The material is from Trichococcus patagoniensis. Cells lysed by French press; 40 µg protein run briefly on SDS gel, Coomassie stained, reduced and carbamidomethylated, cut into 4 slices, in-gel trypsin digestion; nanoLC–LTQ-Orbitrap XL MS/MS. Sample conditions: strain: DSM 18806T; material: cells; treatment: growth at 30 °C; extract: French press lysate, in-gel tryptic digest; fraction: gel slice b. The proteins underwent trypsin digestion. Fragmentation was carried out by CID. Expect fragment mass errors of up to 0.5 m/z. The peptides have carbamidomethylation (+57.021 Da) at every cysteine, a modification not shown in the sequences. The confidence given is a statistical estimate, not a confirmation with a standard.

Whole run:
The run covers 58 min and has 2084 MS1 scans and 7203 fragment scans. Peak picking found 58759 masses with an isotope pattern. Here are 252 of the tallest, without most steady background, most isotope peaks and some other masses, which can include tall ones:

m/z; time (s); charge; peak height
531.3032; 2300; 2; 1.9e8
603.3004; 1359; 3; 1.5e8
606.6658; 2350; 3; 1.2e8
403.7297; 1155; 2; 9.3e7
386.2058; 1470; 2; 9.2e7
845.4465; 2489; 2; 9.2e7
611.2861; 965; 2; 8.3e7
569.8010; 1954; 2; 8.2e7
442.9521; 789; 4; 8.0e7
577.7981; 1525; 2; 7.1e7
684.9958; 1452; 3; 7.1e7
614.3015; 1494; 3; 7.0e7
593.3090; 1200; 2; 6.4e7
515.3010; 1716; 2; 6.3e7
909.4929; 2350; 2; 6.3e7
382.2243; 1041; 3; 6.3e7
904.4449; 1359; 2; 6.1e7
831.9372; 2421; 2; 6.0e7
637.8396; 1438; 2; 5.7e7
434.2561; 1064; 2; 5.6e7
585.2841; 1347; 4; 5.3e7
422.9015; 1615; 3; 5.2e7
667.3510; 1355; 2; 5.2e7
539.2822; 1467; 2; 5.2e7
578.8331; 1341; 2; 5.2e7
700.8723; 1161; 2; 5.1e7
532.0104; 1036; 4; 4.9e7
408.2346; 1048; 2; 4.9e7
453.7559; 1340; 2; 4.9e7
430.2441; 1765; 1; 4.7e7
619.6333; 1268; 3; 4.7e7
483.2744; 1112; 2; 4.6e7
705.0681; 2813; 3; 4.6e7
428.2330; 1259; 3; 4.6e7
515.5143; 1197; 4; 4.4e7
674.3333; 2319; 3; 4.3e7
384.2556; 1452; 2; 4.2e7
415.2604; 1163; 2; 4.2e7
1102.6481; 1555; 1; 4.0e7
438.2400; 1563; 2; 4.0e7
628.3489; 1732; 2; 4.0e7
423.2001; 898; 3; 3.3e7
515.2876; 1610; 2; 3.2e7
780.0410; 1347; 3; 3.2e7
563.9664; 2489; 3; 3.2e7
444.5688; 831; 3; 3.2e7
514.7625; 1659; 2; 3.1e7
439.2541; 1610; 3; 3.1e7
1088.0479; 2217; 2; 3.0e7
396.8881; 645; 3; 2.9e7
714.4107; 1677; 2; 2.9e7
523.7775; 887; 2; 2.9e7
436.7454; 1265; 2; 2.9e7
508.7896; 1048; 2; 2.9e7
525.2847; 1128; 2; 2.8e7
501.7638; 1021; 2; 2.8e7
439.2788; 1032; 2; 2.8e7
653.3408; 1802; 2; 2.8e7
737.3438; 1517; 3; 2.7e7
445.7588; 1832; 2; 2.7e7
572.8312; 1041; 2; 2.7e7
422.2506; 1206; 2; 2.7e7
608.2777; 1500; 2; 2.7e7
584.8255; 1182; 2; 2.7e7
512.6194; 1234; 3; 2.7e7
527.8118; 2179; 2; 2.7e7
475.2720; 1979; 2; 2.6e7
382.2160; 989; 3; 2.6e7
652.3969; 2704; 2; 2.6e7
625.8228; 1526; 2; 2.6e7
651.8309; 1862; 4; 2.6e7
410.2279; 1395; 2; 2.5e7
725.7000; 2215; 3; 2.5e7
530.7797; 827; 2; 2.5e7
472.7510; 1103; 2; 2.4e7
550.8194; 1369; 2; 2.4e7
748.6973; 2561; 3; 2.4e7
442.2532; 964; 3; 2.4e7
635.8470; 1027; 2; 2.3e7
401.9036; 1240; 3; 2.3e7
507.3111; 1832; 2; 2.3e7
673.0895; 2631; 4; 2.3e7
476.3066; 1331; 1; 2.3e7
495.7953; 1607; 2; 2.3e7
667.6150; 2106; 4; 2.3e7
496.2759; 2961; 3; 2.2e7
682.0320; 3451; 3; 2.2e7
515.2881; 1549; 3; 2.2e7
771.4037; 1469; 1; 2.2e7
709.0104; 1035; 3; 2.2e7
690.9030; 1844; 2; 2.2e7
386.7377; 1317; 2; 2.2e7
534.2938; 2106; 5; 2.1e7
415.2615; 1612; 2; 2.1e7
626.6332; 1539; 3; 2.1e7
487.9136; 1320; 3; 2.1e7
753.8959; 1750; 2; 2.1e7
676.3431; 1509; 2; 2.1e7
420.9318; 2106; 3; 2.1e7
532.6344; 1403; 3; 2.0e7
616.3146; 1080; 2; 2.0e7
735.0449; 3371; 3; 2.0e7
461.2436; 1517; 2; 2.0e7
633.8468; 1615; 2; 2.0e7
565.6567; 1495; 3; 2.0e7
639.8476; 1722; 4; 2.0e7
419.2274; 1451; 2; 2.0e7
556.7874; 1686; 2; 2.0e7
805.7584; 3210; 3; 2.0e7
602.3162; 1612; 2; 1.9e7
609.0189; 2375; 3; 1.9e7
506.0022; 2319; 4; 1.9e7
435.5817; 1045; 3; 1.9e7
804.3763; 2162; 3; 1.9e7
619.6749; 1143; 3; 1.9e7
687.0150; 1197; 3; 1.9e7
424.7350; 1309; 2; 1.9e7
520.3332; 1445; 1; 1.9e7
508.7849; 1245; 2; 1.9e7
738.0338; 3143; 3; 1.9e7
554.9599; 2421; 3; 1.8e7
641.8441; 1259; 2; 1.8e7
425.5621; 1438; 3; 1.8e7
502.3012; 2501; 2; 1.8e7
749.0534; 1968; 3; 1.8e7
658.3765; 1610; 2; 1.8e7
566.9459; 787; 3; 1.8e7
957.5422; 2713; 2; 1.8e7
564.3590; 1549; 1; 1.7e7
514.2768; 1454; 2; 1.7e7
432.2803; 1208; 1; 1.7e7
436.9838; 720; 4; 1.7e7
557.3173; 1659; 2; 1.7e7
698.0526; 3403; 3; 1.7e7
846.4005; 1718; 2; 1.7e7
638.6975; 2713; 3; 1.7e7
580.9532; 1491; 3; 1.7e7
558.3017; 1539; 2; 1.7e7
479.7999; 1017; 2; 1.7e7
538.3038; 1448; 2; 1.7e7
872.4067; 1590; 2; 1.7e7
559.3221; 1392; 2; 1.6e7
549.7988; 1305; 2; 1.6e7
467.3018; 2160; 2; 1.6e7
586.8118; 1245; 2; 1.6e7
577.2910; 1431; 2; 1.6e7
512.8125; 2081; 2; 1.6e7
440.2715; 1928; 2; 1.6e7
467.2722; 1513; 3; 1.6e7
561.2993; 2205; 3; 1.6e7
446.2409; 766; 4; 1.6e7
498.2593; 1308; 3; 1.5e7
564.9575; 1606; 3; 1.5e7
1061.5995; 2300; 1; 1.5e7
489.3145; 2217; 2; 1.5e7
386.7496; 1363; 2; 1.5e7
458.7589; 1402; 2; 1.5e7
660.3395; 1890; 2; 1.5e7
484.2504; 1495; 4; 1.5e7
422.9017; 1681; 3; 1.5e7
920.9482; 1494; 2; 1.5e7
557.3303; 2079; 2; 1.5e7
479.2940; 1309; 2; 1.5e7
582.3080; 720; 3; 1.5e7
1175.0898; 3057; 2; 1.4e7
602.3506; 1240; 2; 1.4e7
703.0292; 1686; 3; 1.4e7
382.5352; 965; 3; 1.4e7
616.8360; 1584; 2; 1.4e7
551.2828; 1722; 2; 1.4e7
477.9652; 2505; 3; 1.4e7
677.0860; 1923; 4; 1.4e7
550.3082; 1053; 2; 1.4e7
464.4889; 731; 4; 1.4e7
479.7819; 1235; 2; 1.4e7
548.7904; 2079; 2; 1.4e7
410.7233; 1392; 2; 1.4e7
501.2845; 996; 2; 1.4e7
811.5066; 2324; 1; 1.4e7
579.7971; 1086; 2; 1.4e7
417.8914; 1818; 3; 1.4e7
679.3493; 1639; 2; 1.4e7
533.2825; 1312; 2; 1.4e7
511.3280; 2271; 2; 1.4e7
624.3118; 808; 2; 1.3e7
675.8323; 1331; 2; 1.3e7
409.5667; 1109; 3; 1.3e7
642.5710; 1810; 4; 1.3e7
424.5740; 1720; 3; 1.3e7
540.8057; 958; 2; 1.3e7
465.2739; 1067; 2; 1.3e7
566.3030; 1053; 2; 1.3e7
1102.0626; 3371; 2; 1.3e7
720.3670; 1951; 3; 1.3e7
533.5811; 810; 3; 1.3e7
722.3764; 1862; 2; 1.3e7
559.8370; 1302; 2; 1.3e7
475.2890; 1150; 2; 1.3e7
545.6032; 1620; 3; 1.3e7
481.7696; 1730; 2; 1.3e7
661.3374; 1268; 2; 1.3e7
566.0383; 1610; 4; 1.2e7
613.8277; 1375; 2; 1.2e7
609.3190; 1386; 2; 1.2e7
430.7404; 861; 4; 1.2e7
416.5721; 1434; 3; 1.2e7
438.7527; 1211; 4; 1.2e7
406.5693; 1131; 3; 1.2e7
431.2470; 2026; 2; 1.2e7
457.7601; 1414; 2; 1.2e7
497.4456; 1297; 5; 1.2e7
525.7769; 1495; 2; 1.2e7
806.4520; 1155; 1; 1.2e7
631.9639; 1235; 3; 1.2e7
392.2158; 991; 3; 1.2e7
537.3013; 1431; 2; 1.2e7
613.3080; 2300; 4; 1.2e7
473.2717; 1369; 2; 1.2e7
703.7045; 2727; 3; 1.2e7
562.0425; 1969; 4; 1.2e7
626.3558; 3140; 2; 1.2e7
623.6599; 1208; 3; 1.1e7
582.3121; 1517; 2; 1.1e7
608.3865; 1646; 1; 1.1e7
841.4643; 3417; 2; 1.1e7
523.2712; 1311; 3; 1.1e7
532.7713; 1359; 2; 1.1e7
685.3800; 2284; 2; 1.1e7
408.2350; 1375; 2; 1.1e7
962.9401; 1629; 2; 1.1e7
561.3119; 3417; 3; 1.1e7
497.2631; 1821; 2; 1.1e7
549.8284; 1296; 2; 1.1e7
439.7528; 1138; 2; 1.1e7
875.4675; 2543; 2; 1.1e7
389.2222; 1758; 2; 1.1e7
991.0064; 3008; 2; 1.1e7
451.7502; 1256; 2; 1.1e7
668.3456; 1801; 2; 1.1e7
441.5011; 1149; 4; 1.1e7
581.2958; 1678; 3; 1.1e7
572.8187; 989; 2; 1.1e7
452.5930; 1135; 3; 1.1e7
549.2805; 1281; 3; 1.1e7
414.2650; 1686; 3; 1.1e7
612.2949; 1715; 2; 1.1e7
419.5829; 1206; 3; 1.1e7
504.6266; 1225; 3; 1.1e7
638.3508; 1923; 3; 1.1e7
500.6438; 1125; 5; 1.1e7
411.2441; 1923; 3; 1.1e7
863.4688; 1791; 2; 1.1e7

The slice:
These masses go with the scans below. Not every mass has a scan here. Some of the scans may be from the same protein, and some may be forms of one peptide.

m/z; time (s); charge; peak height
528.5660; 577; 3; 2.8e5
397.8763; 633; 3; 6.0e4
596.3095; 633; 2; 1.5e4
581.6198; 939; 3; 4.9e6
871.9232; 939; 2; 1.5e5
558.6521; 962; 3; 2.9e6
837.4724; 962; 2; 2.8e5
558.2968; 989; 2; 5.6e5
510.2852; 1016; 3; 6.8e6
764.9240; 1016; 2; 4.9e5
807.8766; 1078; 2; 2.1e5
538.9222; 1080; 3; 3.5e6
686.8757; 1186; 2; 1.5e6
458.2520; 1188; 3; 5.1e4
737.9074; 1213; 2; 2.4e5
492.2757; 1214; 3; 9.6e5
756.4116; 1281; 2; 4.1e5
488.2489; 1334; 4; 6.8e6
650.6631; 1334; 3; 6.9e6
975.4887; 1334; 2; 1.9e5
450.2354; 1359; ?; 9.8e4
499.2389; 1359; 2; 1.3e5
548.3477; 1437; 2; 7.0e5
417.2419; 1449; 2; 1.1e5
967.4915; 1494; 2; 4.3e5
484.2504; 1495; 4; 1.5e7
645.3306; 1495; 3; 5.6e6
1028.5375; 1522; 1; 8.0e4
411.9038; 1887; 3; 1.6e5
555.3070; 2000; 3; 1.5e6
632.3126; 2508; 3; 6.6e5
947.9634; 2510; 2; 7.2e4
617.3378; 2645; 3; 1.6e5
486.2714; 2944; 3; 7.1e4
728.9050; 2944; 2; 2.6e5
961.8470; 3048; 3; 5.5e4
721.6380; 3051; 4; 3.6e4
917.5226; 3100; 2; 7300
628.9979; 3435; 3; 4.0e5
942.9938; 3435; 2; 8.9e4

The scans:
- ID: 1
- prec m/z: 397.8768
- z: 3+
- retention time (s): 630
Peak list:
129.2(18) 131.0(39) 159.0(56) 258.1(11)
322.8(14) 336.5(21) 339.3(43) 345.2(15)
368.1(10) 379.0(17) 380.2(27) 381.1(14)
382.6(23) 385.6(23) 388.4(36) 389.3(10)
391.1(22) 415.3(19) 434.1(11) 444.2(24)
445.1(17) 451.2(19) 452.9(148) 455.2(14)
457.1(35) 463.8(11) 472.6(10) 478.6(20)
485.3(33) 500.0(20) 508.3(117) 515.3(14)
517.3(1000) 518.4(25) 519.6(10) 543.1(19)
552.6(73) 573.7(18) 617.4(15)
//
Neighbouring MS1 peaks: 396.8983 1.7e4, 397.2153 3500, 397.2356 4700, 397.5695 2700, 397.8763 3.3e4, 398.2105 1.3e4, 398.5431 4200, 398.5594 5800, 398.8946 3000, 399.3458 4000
Sequences that fit:
#1 SAEQVM[+15.9949]INKR	0.99
Assignments:
452.9,y7++
517.3,y8++
159.0,b2+
508.3,y8-H2O++
131.0,a2+

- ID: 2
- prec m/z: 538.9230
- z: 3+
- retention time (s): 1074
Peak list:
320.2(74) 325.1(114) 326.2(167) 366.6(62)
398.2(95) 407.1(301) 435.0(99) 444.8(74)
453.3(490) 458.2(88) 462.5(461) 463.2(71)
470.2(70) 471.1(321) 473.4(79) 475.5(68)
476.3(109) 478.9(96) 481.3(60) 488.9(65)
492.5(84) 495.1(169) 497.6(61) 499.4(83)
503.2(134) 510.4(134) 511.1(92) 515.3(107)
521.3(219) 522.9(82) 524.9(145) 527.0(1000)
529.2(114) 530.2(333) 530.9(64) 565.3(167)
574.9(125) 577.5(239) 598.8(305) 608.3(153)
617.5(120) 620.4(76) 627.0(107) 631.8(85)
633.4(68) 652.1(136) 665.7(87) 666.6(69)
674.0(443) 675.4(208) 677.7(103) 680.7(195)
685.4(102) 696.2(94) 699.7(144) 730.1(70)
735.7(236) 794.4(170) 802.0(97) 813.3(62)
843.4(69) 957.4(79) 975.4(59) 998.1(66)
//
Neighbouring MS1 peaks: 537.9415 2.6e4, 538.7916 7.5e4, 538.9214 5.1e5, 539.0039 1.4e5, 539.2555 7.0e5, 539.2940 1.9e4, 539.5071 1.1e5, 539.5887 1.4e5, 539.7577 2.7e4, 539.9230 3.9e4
Sequences that fit:
#1 GSSDRYFQGGVNEAK	0.99
Assignments:
674.0,y7+
475.5,y9++
503.2,b5+
813.3,b7+
407.1,b7++
471.1,b8++
699.7,b13++
398.2,b7-H2O++

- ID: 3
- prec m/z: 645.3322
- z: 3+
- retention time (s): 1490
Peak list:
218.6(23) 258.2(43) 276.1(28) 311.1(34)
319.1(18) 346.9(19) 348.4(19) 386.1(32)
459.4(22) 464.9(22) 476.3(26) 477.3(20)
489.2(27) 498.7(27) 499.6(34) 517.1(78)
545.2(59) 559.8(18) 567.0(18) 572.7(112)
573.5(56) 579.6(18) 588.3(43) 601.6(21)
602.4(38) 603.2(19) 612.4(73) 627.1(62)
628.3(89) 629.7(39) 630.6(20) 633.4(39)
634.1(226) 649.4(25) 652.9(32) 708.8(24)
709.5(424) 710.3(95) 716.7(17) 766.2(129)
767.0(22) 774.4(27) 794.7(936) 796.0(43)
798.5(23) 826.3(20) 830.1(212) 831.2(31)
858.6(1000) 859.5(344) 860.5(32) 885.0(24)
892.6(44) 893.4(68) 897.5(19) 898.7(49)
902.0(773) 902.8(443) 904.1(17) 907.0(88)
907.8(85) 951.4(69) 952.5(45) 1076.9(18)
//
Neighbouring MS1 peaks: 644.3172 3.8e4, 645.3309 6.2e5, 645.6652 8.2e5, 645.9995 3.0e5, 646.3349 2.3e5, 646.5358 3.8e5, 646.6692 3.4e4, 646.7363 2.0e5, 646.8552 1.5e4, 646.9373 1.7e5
Sequences that fit:
#1 MSGAGLIESHPHDIQITK	0.99
Assignments:
951.4,y8+
588.3,y10++
652.9,y11++
709.5,y12++
766.2,y13++
794.7,y14++
830.1,y15++
858.6,y16++
572.7,y16+++
902.0,y17++
276.1,b3+
517.1,b6+
386.1,b5-H2O+
612.4,b7-H2O+
952.5,y8+ M+1

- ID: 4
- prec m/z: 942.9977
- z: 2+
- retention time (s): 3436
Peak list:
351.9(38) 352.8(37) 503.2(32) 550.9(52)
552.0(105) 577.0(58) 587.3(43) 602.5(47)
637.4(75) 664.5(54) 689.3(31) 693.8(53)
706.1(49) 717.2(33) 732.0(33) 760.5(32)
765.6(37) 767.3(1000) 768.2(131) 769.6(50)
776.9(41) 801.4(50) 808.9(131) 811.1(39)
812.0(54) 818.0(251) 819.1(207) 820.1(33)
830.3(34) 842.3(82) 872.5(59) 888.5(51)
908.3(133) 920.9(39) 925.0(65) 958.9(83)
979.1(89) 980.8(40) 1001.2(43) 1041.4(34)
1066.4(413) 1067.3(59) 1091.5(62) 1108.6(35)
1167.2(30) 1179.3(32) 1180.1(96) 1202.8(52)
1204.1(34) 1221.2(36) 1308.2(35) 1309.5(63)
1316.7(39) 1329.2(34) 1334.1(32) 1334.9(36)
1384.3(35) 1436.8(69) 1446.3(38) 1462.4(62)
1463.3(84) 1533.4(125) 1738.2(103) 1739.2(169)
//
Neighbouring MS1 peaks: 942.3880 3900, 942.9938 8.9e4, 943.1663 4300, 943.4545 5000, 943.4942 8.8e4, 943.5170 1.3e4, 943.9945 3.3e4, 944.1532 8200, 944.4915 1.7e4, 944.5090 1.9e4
Sequences that fit:
#1 SYTPQEISAMILQYLK	0.99
Assignments:
550.9,y4+
908.3,y7+
979.1,y8+
1066.4,y9+
1533.4,y13+
767.3,y13++
818.0,y14++
351.9,b3+
577.0,b5+
706.1,b6+
1221.2,b11+
1462.4,b13+
808.9,y14-H2O++
1067.3,y9+ M+1

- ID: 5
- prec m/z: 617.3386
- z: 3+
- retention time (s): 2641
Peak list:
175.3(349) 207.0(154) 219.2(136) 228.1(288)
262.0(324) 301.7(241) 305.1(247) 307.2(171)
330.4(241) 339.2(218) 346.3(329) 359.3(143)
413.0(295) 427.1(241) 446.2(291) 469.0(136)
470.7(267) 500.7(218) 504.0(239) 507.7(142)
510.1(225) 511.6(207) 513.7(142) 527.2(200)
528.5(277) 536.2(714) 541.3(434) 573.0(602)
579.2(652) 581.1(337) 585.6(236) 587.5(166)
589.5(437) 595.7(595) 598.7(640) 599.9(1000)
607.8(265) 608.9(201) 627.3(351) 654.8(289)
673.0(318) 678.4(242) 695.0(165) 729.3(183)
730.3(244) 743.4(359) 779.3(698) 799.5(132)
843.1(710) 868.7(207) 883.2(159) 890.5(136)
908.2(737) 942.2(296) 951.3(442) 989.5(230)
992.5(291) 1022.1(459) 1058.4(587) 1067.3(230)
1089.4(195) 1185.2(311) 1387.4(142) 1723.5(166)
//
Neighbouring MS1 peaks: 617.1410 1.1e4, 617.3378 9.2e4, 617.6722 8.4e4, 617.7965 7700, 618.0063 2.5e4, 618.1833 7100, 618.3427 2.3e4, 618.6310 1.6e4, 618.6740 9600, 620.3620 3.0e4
Sequences that fit:
#1 IFLTGPTLVETVDVAM[+15.9949]K	0.90
Assignments:
579.2,y5+
678.4,y6+
779.3,y7+
908.2,y8+
504.0,y9++
868.7,y16++
730.3,b7+
942.2,b9+
536.2,b10++
743.4,b14++
413.0,b8-H2O++
527.2,b10-H2O++
627.3,b12-H2O++
346.3,a3+
843.1,b8+ or b16-H2O++

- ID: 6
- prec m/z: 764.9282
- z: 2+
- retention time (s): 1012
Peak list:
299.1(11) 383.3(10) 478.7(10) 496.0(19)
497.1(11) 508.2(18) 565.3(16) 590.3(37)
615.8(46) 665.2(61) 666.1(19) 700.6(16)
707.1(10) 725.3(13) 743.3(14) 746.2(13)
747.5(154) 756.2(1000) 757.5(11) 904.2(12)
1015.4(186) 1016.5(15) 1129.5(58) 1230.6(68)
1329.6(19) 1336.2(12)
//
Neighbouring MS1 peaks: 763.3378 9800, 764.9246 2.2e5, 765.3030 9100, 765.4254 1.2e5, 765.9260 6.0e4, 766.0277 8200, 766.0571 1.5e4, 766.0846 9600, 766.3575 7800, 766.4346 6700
Sequences that fit:
#1 QAVTNPNTISSIKR	0.99
Assignments:
590.3,y5+
1015.4,y9+
1129.5,y10+
1230.6,y11+
615.8,y11++
665.2,y12++
725.3,b7+
756.2,parent-H2O++
1016.5,y9+ M+1

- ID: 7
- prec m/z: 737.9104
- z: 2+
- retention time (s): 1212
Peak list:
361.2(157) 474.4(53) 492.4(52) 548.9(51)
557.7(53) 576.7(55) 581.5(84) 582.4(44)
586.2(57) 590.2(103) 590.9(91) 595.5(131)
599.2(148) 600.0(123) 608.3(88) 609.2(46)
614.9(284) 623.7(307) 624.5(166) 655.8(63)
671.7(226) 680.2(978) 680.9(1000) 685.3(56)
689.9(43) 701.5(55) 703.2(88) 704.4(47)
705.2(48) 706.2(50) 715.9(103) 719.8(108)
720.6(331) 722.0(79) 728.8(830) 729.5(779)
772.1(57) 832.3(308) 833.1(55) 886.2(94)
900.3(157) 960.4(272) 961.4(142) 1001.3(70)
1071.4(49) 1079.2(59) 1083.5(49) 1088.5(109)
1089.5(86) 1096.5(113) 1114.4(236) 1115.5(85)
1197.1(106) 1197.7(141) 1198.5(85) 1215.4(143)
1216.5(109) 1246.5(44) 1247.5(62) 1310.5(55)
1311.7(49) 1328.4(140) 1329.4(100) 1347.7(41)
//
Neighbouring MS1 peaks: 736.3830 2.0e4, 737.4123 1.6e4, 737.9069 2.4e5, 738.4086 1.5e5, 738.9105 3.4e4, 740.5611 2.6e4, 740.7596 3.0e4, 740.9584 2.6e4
Sequences that fit:
#1 DLGTQKEQTITIK	0.99
Assignments:
361.2,y3+
703.2,y6+
832.3,y7+
960.4,y8+
1088.5,y9+
595.5,y10++
1246.5,y11+
623.7,y11++
680.9,y12++
772.1,b7+
900.3,b8+
1001.3,b9+
1114.4,b10+
557.7,b10++
1215.4,b11+
608.3,b11++
1328.4,b12+
685.3,y6-H2O+
1071.4,y9-NH3+
586.2,y10-H2O++
1310.5,b12-H2O+
728.8,parent-H2O++
833.1,y7+ M+1
961.4,y8+ M+1
1089.5,y9+ M+1
1115.5,b10+ M+1
1216.5,b11+ M+1
1311.7,b12-H2O+ M+1
1329.4,b12+ M+1

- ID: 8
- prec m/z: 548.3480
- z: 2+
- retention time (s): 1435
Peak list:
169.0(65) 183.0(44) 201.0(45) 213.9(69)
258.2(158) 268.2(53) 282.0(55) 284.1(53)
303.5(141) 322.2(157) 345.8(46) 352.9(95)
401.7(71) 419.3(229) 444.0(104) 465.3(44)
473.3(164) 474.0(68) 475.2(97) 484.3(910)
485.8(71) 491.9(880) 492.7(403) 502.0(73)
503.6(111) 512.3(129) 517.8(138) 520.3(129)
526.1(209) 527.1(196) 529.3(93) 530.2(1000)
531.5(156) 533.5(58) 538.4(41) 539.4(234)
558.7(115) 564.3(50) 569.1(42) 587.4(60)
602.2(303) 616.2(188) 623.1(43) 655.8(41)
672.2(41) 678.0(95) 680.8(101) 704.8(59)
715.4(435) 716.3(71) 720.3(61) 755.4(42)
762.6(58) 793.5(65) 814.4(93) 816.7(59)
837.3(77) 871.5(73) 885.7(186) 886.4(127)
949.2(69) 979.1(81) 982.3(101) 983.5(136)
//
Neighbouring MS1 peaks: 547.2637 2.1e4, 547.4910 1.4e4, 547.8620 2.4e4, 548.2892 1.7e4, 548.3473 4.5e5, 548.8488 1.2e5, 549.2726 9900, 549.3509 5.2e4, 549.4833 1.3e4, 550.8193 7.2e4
Sequences that fit:
#1 IPAVIEAVRK	0.99
Assignments:
473.3,y4+
602.2,y5+
715.4,y6+
814.4,y7+
885.7,y8+
491.9,y9++
793.5,b8+
183.0,a2+
539.4,parent-H2O++
716.3,y6+ M+1

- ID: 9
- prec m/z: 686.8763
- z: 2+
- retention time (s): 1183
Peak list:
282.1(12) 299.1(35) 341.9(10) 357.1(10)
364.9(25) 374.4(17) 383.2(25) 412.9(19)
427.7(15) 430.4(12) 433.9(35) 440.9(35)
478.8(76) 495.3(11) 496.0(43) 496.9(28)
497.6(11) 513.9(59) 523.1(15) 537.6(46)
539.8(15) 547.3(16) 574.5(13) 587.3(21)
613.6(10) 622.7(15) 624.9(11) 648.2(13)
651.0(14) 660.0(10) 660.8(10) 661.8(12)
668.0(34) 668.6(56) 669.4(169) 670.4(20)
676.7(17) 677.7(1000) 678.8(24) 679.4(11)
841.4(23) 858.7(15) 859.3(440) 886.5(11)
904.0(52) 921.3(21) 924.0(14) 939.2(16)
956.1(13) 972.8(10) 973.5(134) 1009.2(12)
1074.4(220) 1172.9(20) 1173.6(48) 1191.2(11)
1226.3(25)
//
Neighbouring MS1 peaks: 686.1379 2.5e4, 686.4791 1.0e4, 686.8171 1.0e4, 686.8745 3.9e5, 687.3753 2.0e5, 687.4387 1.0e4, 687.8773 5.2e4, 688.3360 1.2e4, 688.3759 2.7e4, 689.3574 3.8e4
Relative to scan 6, the neutral mass is about 156.10 Da lighter. Moved by the same mass, divided by the ion's charge: scan 6's y5+ to 433.9 (y4+ here), y9+ to 859.3 (y8+ here), y10+ to 973.5 (y9+ here), y11+ to 1074.4 (y10+ here), y11++ to 537.6 (y10++ here).
Sequences that fit:
#1 QAVTNPNTISSIK	0.99
Assignments:
433.9,y4+
859.3,y8+
973.5,y9+
1074.4,y10+
537.6,y10++
1173.6,y11+
587.3,y11++
299.1,b3+
513.9,b5+
841.4,y8-H2O+
383.2,b4-NH3+
496.0,b5-H2O+
921.3,b9-H2O+
677.7,parent-H2O++

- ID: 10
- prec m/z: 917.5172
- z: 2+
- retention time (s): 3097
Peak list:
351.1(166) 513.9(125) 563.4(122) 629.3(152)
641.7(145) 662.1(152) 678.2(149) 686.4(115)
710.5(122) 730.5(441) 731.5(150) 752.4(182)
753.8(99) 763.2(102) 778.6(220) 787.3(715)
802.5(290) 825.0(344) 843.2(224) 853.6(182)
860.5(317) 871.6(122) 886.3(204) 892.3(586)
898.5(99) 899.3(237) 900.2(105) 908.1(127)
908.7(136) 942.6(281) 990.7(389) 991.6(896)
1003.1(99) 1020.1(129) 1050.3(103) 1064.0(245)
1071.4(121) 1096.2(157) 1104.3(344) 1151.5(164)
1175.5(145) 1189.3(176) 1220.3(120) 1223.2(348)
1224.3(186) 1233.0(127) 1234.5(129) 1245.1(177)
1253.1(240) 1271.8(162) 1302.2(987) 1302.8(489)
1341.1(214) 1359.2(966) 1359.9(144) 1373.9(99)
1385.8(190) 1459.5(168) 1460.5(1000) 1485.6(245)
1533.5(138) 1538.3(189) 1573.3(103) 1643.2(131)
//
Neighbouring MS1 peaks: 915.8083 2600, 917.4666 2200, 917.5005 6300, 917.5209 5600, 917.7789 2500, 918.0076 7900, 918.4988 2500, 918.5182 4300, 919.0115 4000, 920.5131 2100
Against scan 5, this peptide measures about 15.97 Da lighter. Recurring here: scan 5's b9+. Shifted by that mass: that scan's y6+ to 662.1, y7+ to 763.2, y8+ to 892.3.
Sequences that fit:
#1 IFLTGPTLVETVDVAMK	0.90
Assignments:
662.1,y6+
763.2,y7+
892.3,y8+
991.6,y9+
1104.3,y10+
1302.8,y12+
1359.2,y13+
1460.5,y14+
787.3,y15++
629.3,b6+
843.2,b8+
942.6,b9+
1071.4,b10+
1485.6,b14+
730.5,b7+ or y14++

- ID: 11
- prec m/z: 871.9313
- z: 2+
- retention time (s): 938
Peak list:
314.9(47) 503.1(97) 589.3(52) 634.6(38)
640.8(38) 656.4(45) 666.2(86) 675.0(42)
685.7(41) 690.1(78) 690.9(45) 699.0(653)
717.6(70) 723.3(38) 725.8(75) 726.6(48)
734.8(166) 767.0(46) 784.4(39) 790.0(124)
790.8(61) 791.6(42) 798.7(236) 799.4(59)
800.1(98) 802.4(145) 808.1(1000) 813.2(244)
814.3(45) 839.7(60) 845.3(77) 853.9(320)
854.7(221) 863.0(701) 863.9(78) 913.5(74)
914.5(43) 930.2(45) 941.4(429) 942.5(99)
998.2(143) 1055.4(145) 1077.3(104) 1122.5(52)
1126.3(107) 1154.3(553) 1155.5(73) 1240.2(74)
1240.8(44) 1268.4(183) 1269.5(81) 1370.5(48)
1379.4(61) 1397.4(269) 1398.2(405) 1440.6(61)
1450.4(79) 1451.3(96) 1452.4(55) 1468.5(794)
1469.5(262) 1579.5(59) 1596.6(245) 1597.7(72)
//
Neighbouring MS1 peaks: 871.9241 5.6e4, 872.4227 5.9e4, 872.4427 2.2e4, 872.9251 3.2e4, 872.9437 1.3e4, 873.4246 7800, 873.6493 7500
Against scan 2, the neutral mass is about 128.10 Da heavier. Recurring here: that scan's b5+ and b7+. Moved by the same mass: scan 2's y7+ to 802.4 (y8+ here).
Sequences that fit:
#1 GSSDRYFQGGVNEAKK	0.99
Assignments:
589.3,y5+
802.4,y8+
930.2,y9+
1077.3,y10+
699.0,y12++
800.1,y14++
503.1,b5+
666.2,b6+
813.2,b7+
941.4,b8+
998.2,b9+
1055.4,b10+
1154.3,b11+
1268.4,b12+
1397.4,b13+
1468.5,b14+
734.8,b14++
1596.6,b15+
798.7,b15++
784.4,y8-H2O+
1379.4,b13-H2O+
1450.4,b14-H2O+
1451.3,b14-NH3+
1579.5,b15-NH3+
1126.3,a11+
863.0,parent-H2O++
814.3,b7+ M+1
942.5,b8+ M+1
1155.5,b11+ M+1
1269.5,b12+ M+1
1452.4,b14-NH3+ M+1
1469.5,b14+ M+1
1597.7,b15+ M+1

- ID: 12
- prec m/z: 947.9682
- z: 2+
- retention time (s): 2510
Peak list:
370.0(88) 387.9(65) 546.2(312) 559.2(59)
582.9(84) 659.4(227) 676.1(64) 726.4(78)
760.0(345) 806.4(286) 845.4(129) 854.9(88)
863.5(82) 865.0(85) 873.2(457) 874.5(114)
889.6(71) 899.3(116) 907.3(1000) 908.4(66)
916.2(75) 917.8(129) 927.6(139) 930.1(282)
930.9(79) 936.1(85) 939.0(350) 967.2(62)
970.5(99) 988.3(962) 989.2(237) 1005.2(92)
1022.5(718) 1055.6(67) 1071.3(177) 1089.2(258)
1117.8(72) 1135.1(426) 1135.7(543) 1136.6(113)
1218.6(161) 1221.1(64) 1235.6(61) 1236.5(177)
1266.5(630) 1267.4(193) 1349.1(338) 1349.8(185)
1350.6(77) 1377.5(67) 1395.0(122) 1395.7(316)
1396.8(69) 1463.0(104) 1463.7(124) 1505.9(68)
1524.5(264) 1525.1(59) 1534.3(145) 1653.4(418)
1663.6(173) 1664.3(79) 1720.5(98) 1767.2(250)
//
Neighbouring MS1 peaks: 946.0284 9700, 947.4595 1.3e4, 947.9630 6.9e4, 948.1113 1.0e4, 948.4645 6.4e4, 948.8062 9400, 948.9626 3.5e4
Sequences that fit:
#1 KIEEEMLDTFINAEGR	0.99
Assignments:
546.2,y5+
659.4,y6+
806.4,y7+
907.3,y8+
1022.5,y9+
1135.7,y10+
1266.5,y11+
1395.7,y12+
1524.5,y13+
1653.4,y14+
760.0,b6+
873.2,b7+
988.3,b8+
1089.2,b9+
1236.5,b10+
1349.8,b11+
1463.7,b12+
1663.6,b14+
1720.5,b15+
1005.2,y9-NH3+
559.2,y10-H2O++
1377.5,y12-H2O+
970.5,b8-H2O+
1071.3,b9-H2O+
1218.6,b10-H2O+
845.4,a7+
939.0,parent-H2O++
908.4,y8+ M+1
989.2,b8+ M+1
1136.6,y10+ M+1
1267.4,y11+ M+1
1350.6,b11+ M+1
1396.8,y12+ M+1

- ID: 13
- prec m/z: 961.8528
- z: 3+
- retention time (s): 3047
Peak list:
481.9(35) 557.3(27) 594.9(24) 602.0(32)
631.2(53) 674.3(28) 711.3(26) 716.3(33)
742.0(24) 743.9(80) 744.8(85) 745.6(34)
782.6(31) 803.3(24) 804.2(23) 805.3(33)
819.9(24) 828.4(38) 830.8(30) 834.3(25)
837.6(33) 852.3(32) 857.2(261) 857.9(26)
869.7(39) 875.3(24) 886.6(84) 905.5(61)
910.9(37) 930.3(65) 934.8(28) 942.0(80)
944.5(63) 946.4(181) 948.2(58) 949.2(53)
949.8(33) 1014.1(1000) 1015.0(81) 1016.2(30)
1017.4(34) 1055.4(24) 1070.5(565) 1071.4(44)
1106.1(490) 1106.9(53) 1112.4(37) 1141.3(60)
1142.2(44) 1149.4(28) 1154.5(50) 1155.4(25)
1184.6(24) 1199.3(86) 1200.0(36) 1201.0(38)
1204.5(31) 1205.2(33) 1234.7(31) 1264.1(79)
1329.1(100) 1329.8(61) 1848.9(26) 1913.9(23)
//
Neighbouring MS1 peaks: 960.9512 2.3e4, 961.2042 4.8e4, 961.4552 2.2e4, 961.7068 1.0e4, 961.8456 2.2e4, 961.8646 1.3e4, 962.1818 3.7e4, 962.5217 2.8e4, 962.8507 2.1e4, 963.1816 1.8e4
Sequences that fit:
#1 LIMEDAAIIPLYQEAETQLRNPNLK	0.90
Assignments:
1913.9,y16+
1014.1,y17++
1070.5,y18++
1106.1,y19++
1199.3,y21++
1329.1,y23++
886.6,y23+++
857.2,b8+

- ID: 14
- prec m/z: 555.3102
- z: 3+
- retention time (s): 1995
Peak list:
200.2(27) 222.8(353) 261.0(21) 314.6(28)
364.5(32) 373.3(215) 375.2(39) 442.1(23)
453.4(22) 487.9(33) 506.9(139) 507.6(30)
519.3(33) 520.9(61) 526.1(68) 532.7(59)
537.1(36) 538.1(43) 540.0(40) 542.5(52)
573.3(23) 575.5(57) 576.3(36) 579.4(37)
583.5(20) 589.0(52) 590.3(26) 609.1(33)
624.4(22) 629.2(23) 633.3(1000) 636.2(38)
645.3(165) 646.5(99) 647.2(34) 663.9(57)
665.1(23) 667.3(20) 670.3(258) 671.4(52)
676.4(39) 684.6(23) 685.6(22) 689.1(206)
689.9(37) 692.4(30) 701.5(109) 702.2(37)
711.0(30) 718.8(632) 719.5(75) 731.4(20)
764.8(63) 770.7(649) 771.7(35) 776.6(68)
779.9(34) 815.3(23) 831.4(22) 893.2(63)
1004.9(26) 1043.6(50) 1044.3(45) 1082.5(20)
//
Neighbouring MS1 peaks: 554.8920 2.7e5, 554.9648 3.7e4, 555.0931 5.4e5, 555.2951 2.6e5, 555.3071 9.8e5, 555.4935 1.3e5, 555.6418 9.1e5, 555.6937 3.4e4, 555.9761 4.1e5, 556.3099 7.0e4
Sequences that fit:
#1 NIFIPGKGDVIEYAK	0.75
#2 another sequence or form	0.25
Assignments:
589.0,y11++
645.3,y12++
718.8,y13++
375.2,b3+
770.7,b7+
633.3,b12-H2O++
771.7,b7+ M+1

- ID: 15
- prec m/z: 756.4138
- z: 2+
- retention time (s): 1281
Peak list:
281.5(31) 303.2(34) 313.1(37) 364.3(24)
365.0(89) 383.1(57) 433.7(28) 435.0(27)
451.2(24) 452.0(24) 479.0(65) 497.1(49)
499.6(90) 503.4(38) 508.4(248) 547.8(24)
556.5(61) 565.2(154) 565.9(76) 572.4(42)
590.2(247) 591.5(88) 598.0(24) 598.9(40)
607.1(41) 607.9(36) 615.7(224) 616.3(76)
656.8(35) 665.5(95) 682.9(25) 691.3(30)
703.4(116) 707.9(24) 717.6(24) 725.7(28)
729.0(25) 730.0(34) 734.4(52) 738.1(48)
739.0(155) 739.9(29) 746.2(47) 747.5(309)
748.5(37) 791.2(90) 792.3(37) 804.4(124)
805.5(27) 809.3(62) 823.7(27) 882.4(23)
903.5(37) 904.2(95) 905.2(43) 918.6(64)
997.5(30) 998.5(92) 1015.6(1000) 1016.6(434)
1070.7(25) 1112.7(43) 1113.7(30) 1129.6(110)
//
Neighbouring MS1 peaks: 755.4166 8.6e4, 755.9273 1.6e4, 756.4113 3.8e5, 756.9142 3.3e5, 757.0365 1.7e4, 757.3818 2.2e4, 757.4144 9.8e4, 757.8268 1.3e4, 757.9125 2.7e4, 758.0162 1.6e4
Against scan 6, the neutral mass is about 17.03 Da lighter. Recurring here: that scan's y5+, y9+, y10+, y11++ and y12++.
Sequences that fit:
#1 [-17.0265]-QAVTNPNTISSIKR	0.99
Assignments:
303.2,y2+
503.4,y4+
590.2,y5+
703.4,y6+
804.4,y7+
918.6,y8+
1015.6,y9+
508.4,y9++
1129.6,y10+
565.2,y10++
615.7,y11++
665.5,y12++
383.1,b4+
497.1,b5+
809.3,b8+
997.5,y9-H2O+
998.5,y9-NH3+
365.0,b4-H2O+
691.3,b7-NH3+
791.2,b8-H2O+
904.2,b9-H2O+
747.5,parent-H2O++
805.5,y7+ M+1
905.2,b9-H2O+ M+1
1016.6,y9+ M+1

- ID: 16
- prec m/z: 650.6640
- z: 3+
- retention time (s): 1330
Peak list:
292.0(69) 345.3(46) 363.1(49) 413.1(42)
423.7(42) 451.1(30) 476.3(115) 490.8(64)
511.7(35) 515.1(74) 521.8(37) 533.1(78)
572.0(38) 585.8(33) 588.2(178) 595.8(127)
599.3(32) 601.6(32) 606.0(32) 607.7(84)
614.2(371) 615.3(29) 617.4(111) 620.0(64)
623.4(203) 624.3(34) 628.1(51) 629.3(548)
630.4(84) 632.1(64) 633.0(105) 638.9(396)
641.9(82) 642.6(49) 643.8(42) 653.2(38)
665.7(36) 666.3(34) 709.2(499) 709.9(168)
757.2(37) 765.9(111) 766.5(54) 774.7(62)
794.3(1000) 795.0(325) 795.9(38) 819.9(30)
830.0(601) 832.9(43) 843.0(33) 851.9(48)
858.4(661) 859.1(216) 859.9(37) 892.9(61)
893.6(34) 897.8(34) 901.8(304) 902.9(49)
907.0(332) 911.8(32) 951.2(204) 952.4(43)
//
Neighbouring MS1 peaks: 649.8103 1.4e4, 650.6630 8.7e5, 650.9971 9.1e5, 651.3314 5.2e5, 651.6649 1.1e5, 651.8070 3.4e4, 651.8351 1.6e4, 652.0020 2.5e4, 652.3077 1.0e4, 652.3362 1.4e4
Compared with scan 3, the neutral mass is about 16.00 Da heavier. Recurring here: that scan's y8+, y10++, y12++, y13++, y14++, y15++, y16++ and y17++. Moved by the same mass: scan 3's b3+ to 292.0, b6+ to 533.1.
Sequences that fit:
#1 M[+15.9949]SGAGLIESHPHDIQITK	0.99
Assignments:
951.2,y8+
476.3,y8++
588.2,y10++
709.2,y12++
765.9,y13++
794.3,y14++
830.0,y15++
858.4,y16++
901.8,y17++
292.0,b3+
363.1,b4+
533.1,b6+
617.4,b12++
952.4,y8+ M+1

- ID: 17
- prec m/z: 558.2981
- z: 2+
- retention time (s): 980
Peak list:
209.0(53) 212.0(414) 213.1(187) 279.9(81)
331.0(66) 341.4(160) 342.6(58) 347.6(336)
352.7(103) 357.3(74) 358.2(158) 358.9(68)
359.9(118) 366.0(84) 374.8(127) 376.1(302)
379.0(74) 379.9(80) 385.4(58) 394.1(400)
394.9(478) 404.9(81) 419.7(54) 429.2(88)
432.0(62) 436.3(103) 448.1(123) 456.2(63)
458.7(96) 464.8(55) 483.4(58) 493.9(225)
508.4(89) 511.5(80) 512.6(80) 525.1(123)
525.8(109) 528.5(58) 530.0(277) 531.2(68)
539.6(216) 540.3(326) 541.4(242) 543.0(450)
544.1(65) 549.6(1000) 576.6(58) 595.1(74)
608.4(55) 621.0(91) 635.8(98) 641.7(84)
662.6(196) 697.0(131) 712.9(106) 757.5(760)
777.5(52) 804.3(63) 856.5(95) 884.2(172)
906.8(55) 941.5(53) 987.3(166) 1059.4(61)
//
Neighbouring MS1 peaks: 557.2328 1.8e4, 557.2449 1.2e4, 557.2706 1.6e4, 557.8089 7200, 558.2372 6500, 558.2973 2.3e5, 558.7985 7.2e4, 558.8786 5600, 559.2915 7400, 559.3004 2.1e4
Sequences that fit:
#1 KMVPEGIEGR	0.99
Assignments:
757.5,y7+
379.0,y7++
856.5,y8+
987.3,y9+
884.2,b8+
941.5,b9+
331.0,a3+
549.6,parent-H2O++

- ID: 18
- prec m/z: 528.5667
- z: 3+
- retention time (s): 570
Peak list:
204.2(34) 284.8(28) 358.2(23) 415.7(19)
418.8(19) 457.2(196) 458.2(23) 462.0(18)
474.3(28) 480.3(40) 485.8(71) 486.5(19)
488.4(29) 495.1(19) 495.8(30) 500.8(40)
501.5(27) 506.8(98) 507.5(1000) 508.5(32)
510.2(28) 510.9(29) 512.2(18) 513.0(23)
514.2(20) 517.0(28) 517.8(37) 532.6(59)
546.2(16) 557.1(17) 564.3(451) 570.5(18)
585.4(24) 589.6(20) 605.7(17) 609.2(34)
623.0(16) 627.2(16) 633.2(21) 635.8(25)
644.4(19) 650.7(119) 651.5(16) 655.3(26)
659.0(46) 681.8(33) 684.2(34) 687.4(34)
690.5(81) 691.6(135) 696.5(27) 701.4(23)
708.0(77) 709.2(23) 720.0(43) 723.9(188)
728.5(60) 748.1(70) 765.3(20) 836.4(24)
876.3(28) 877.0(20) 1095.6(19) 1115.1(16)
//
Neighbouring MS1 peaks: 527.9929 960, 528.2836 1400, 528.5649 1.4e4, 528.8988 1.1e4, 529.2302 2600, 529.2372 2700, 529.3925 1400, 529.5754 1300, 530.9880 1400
Sequences that fit:
#1 HM[+15.9949]GDAGYKVEM[+15.9949]EGK	0.99
Assignments:
204.2,y2+
480.3,y4+
609.2,y5+
836.4,y7+
564.3,y10++
650.7,y12++
723.9,y13++
457.2,b4+
876.3,b8+
488.4,b9++
510.2,b5-H2O+
690.5,y6-H2O+ or b12++
458.2,b4+ M+1

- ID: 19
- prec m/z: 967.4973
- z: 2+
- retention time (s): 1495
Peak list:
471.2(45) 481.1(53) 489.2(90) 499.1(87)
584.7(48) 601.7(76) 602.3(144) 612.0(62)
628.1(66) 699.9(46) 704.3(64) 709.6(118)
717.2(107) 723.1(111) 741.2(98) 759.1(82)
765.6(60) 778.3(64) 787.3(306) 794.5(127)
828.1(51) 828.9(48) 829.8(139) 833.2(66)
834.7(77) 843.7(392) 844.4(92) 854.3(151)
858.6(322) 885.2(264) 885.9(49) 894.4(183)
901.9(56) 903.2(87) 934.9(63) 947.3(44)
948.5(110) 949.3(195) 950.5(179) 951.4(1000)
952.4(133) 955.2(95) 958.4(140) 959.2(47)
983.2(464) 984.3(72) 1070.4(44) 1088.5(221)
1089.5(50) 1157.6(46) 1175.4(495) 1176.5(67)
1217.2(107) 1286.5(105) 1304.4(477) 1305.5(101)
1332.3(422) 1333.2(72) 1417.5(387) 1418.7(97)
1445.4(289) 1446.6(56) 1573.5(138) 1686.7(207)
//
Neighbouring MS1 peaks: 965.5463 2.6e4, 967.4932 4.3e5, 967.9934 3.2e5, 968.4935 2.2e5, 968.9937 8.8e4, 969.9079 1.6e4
The same neutral mass as scan 3, in a different charge state and at about the same time. The peaks in common include scan 3's y8+, y12++, y14++, y15++, y16++ and y17++.
Sequences that fit:
#1 MSGAGLIESHPHDIQITK	0.99
Assignments:
489.2,y4+
602.3,y5+
717.2,y6+
854.3,y7+
951.4,y8+
1088.5,y9+
1175.4,y10+
1304.4,y11+
1417.5,y12+
709.6,y12++
794.5,y14++
829.8,y15++
858.6,y16++
901.9,y17++
759.1,b8+
983.2,b10+
1217.2,b12+
1332.3,b13+
1445.4,b14+
723.1,b14++
1573.5,b15+
787.3,b15++
1686.7,b16+
843.7,b16++
894.4,b17++
471.2,y4-H2O+
1070.4,y9-H2O+
1157.6,y10-H2O+
1286.5,y11-H2O+
499.1,b6-H2O+
612.0,b7-H2O+
741.2,b8-H2O+
828.1,b9-H2O+
955.2,a10+
958.4,parent-H2O++
952.4,y8+ M+1
984.3,b10+ M+1
1089.5,y9+ M+1
1176.5,y10+ M+1
1305.5,y11+ M+1
1333.2,b13+ M+1
1446.6,b14+ M+1

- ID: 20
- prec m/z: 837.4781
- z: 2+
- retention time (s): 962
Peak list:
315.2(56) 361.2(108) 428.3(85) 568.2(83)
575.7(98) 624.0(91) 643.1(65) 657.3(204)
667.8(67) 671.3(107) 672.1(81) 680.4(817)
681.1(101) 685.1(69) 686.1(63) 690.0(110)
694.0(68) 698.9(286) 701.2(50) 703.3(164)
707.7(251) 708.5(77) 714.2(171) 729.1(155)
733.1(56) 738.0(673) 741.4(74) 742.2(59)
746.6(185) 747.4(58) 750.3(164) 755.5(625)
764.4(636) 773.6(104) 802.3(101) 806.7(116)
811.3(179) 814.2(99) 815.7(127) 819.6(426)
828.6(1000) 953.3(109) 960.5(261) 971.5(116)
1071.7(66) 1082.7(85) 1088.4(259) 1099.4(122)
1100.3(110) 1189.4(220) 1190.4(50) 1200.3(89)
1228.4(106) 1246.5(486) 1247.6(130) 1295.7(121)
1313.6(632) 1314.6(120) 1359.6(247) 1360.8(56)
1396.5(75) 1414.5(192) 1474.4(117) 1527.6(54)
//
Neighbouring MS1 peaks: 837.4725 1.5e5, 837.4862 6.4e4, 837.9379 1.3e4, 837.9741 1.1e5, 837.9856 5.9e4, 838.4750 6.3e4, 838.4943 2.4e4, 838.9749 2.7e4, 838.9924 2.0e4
Relative to scan 7, this peptide measures about 199.14 Da heavier. Shared peaks include scan 7's y3+, y6+, y8+, y9+ and y11+. Shifted by that mass, divided by the ion's charge: scan 7's b7+ to 971.5 (b9+ here), b8+ to 1099.4 (b10+ here), b9+ to 1200.3 (b11+ here), b10+ to 1313.6 (b12+ here), b10++ to 657.3 (b12++ here).
Sequences that fit:
#1 AKDLGTQKEQTITIK	0.99
Assignments:
361.2,y3+
703.3,y6+
960.5,y8+
1088.4,y9+
1189.4,y10+
1246.5,y11+
1359.6,y12+
680.4,y12++
738.0,y13++
315.2,b3+
714.2,b7+
971.5,b9+
1099.4,b10+
1200.3,b11+
1313.6,b12+
657.3,b12++
1414.5,b13+
707.7,b13++
1527.6,b14+
764.4,b14++
685.1,y6-H2O+
671.3,y12-H2O++
568.2,b6-H2O+
953.3,b9-H2O+
1396.5,b13-H2O+
828.6,parent-H2O++
1190.4,y10+ M+1
1247.6,y11+ M+1
1314.6,b12+ M+1

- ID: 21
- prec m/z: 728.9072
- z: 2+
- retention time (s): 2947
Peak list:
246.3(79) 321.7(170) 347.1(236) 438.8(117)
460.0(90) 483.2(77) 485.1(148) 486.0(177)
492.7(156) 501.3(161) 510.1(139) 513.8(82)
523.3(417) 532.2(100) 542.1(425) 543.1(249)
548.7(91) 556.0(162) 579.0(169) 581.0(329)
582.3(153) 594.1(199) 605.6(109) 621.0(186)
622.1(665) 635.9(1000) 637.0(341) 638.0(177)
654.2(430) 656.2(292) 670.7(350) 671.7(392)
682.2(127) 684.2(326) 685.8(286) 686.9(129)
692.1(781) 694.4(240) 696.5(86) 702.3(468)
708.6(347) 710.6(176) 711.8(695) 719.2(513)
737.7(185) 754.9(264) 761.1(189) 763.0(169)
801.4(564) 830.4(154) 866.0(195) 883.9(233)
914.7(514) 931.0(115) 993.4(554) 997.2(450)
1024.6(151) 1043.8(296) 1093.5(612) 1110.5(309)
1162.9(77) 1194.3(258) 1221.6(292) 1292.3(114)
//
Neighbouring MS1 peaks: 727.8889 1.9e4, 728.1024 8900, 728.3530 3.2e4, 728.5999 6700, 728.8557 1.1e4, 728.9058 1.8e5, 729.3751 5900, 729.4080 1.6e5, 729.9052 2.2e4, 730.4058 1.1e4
Sequences that fit:
#1 DALNELVQNLTVK	0.99
Assignments:
246.3,y2+
347.1,y3+
702.3,y6+
801.4,y7+
914.7,y8+
1043.8,y9+
635.9,y11++
671.7,y12++
656.2,b6+
997.2,b9+
1110.5,b10+

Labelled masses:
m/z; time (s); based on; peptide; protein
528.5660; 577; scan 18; HM[+15.9949]GDAGYKVEM[+15.9949]EGK; dnaK
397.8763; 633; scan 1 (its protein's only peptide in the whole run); SAEQVM[+15.9949]INKR; LysM repeat protein (A0A2T5ILI9) (rests on one peptide)
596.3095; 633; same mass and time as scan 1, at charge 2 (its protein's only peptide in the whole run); SAEQVM[+15.9949]INKR; LysM repeat protein (A0A2T5ILI9) (rests on one peptide)
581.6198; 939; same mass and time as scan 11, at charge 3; GSSDRYFQGGVNEAKK; guaB
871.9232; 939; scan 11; GSSDRYFQGGVNEAKK; guaB
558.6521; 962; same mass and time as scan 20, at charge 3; AKDLGTQKEQTITIK; dnaK
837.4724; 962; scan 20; AKDLGTQKEQTITIK; dnaK
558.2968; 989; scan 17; KMVPEGIEGR; guaB
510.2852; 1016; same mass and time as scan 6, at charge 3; QAVTNPNTISSIKR; dnaK
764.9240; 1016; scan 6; QAVTNPNTISSIKR; dnaK
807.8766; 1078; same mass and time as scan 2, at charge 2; GSSDRYFQGGVNEAK; guaB
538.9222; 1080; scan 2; GSSDRYFQGGVNEAK; guaB
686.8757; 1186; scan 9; QAVTNPNTISSIK; dnaK
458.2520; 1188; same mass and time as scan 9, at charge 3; QAVTNPNTISSIK; dnaK
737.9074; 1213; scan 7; DLGTQKEQTITIK; dnaK
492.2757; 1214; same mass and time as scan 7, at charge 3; DLGTQKEQTITIK; dnaK
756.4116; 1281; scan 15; [-17.0265]-QAVTNPNTISSIKR; dnaK
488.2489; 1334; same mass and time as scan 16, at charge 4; M[+15.9949]SGAGLIESHPHDIQITK; guaB
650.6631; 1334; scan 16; M[+15.9949]SGAGLIESHPHDIQITK; guaB
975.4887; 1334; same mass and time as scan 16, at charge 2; M[+15.9949]SGAGLIESHPHDIQITK; guaB
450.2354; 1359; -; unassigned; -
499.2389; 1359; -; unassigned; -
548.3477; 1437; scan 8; IPAVIEAVRK; dnaK
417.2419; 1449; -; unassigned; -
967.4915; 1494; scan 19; MSGAGLIESHPHDIQITK; guaB
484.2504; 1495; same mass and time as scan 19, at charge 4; MSGAGLIESHPHDIQITK; guaB
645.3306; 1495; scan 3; MSGAGLIESHPHDIQITK; guaB
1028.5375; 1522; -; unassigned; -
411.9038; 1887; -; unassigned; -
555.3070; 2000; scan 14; NIFIPGKGDVIEYAK (uncertain); rnj, if the peptide is right
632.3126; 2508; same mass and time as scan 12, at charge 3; KIEEEMLDTFINAEGR; rnj
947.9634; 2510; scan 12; KIEEEMLDTFINAEGR; rnj
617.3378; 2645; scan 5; IFLTGPTLVETVDVAM[+15.9949]K; rnj
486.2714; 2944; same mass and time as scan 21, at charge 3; DALNELVQNLTVK; dnaK
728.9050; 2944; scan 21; DALNELVQNLTVK; dnaK
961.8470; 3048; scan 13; LIMEDAAIIPLYQEAETQLRNPNLK; Peptide/nickel transport system substrate-binding protein/oligopeptide transport system substrate-binding protein (A0A2T5IKX0)
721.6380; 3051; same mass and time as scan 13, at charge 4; LIMEDAAIIPLYQEAETQLRNPNLK; Peptide/nickel transport system substrate-binding protein/oligopeptide transport system substrate-binding protein (A0A2T5IKX0)
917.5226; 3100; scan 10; IFLTGPTLVETVDVAMK; rnj
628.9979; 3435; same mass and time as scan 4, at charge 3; SYTPQEISAMILQYLK; dnaK
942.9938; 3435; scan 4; SYTPQEISAMILQYLK; dnaK

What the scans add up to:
- Scans 2, 3, 11, 16, 17 and 19: 4 peptides of Inosine-5'-monophosphate dehydrogenase (guaB, A0A2T5IIF9). These scans cover residues 402-426 and 468-485 of its 494 residues.
- Scans 4, 6, 7, 8, 9, 15, 18, 20 and 21: 8 peptides of Chaperone protein DnaK (dnaK, A0A2T5ILN3). These scans cover residues 56-99, 317-326, 459-473 and 560-572 of its 606 residues.
- Scans 5, 10 and 12: 2 peptides of Ribonuclease J (rnj, A0A2T5IRE2). These scans cover residues 207-222 and 249-265 of its 559 residues. Scan 14 may belong here too.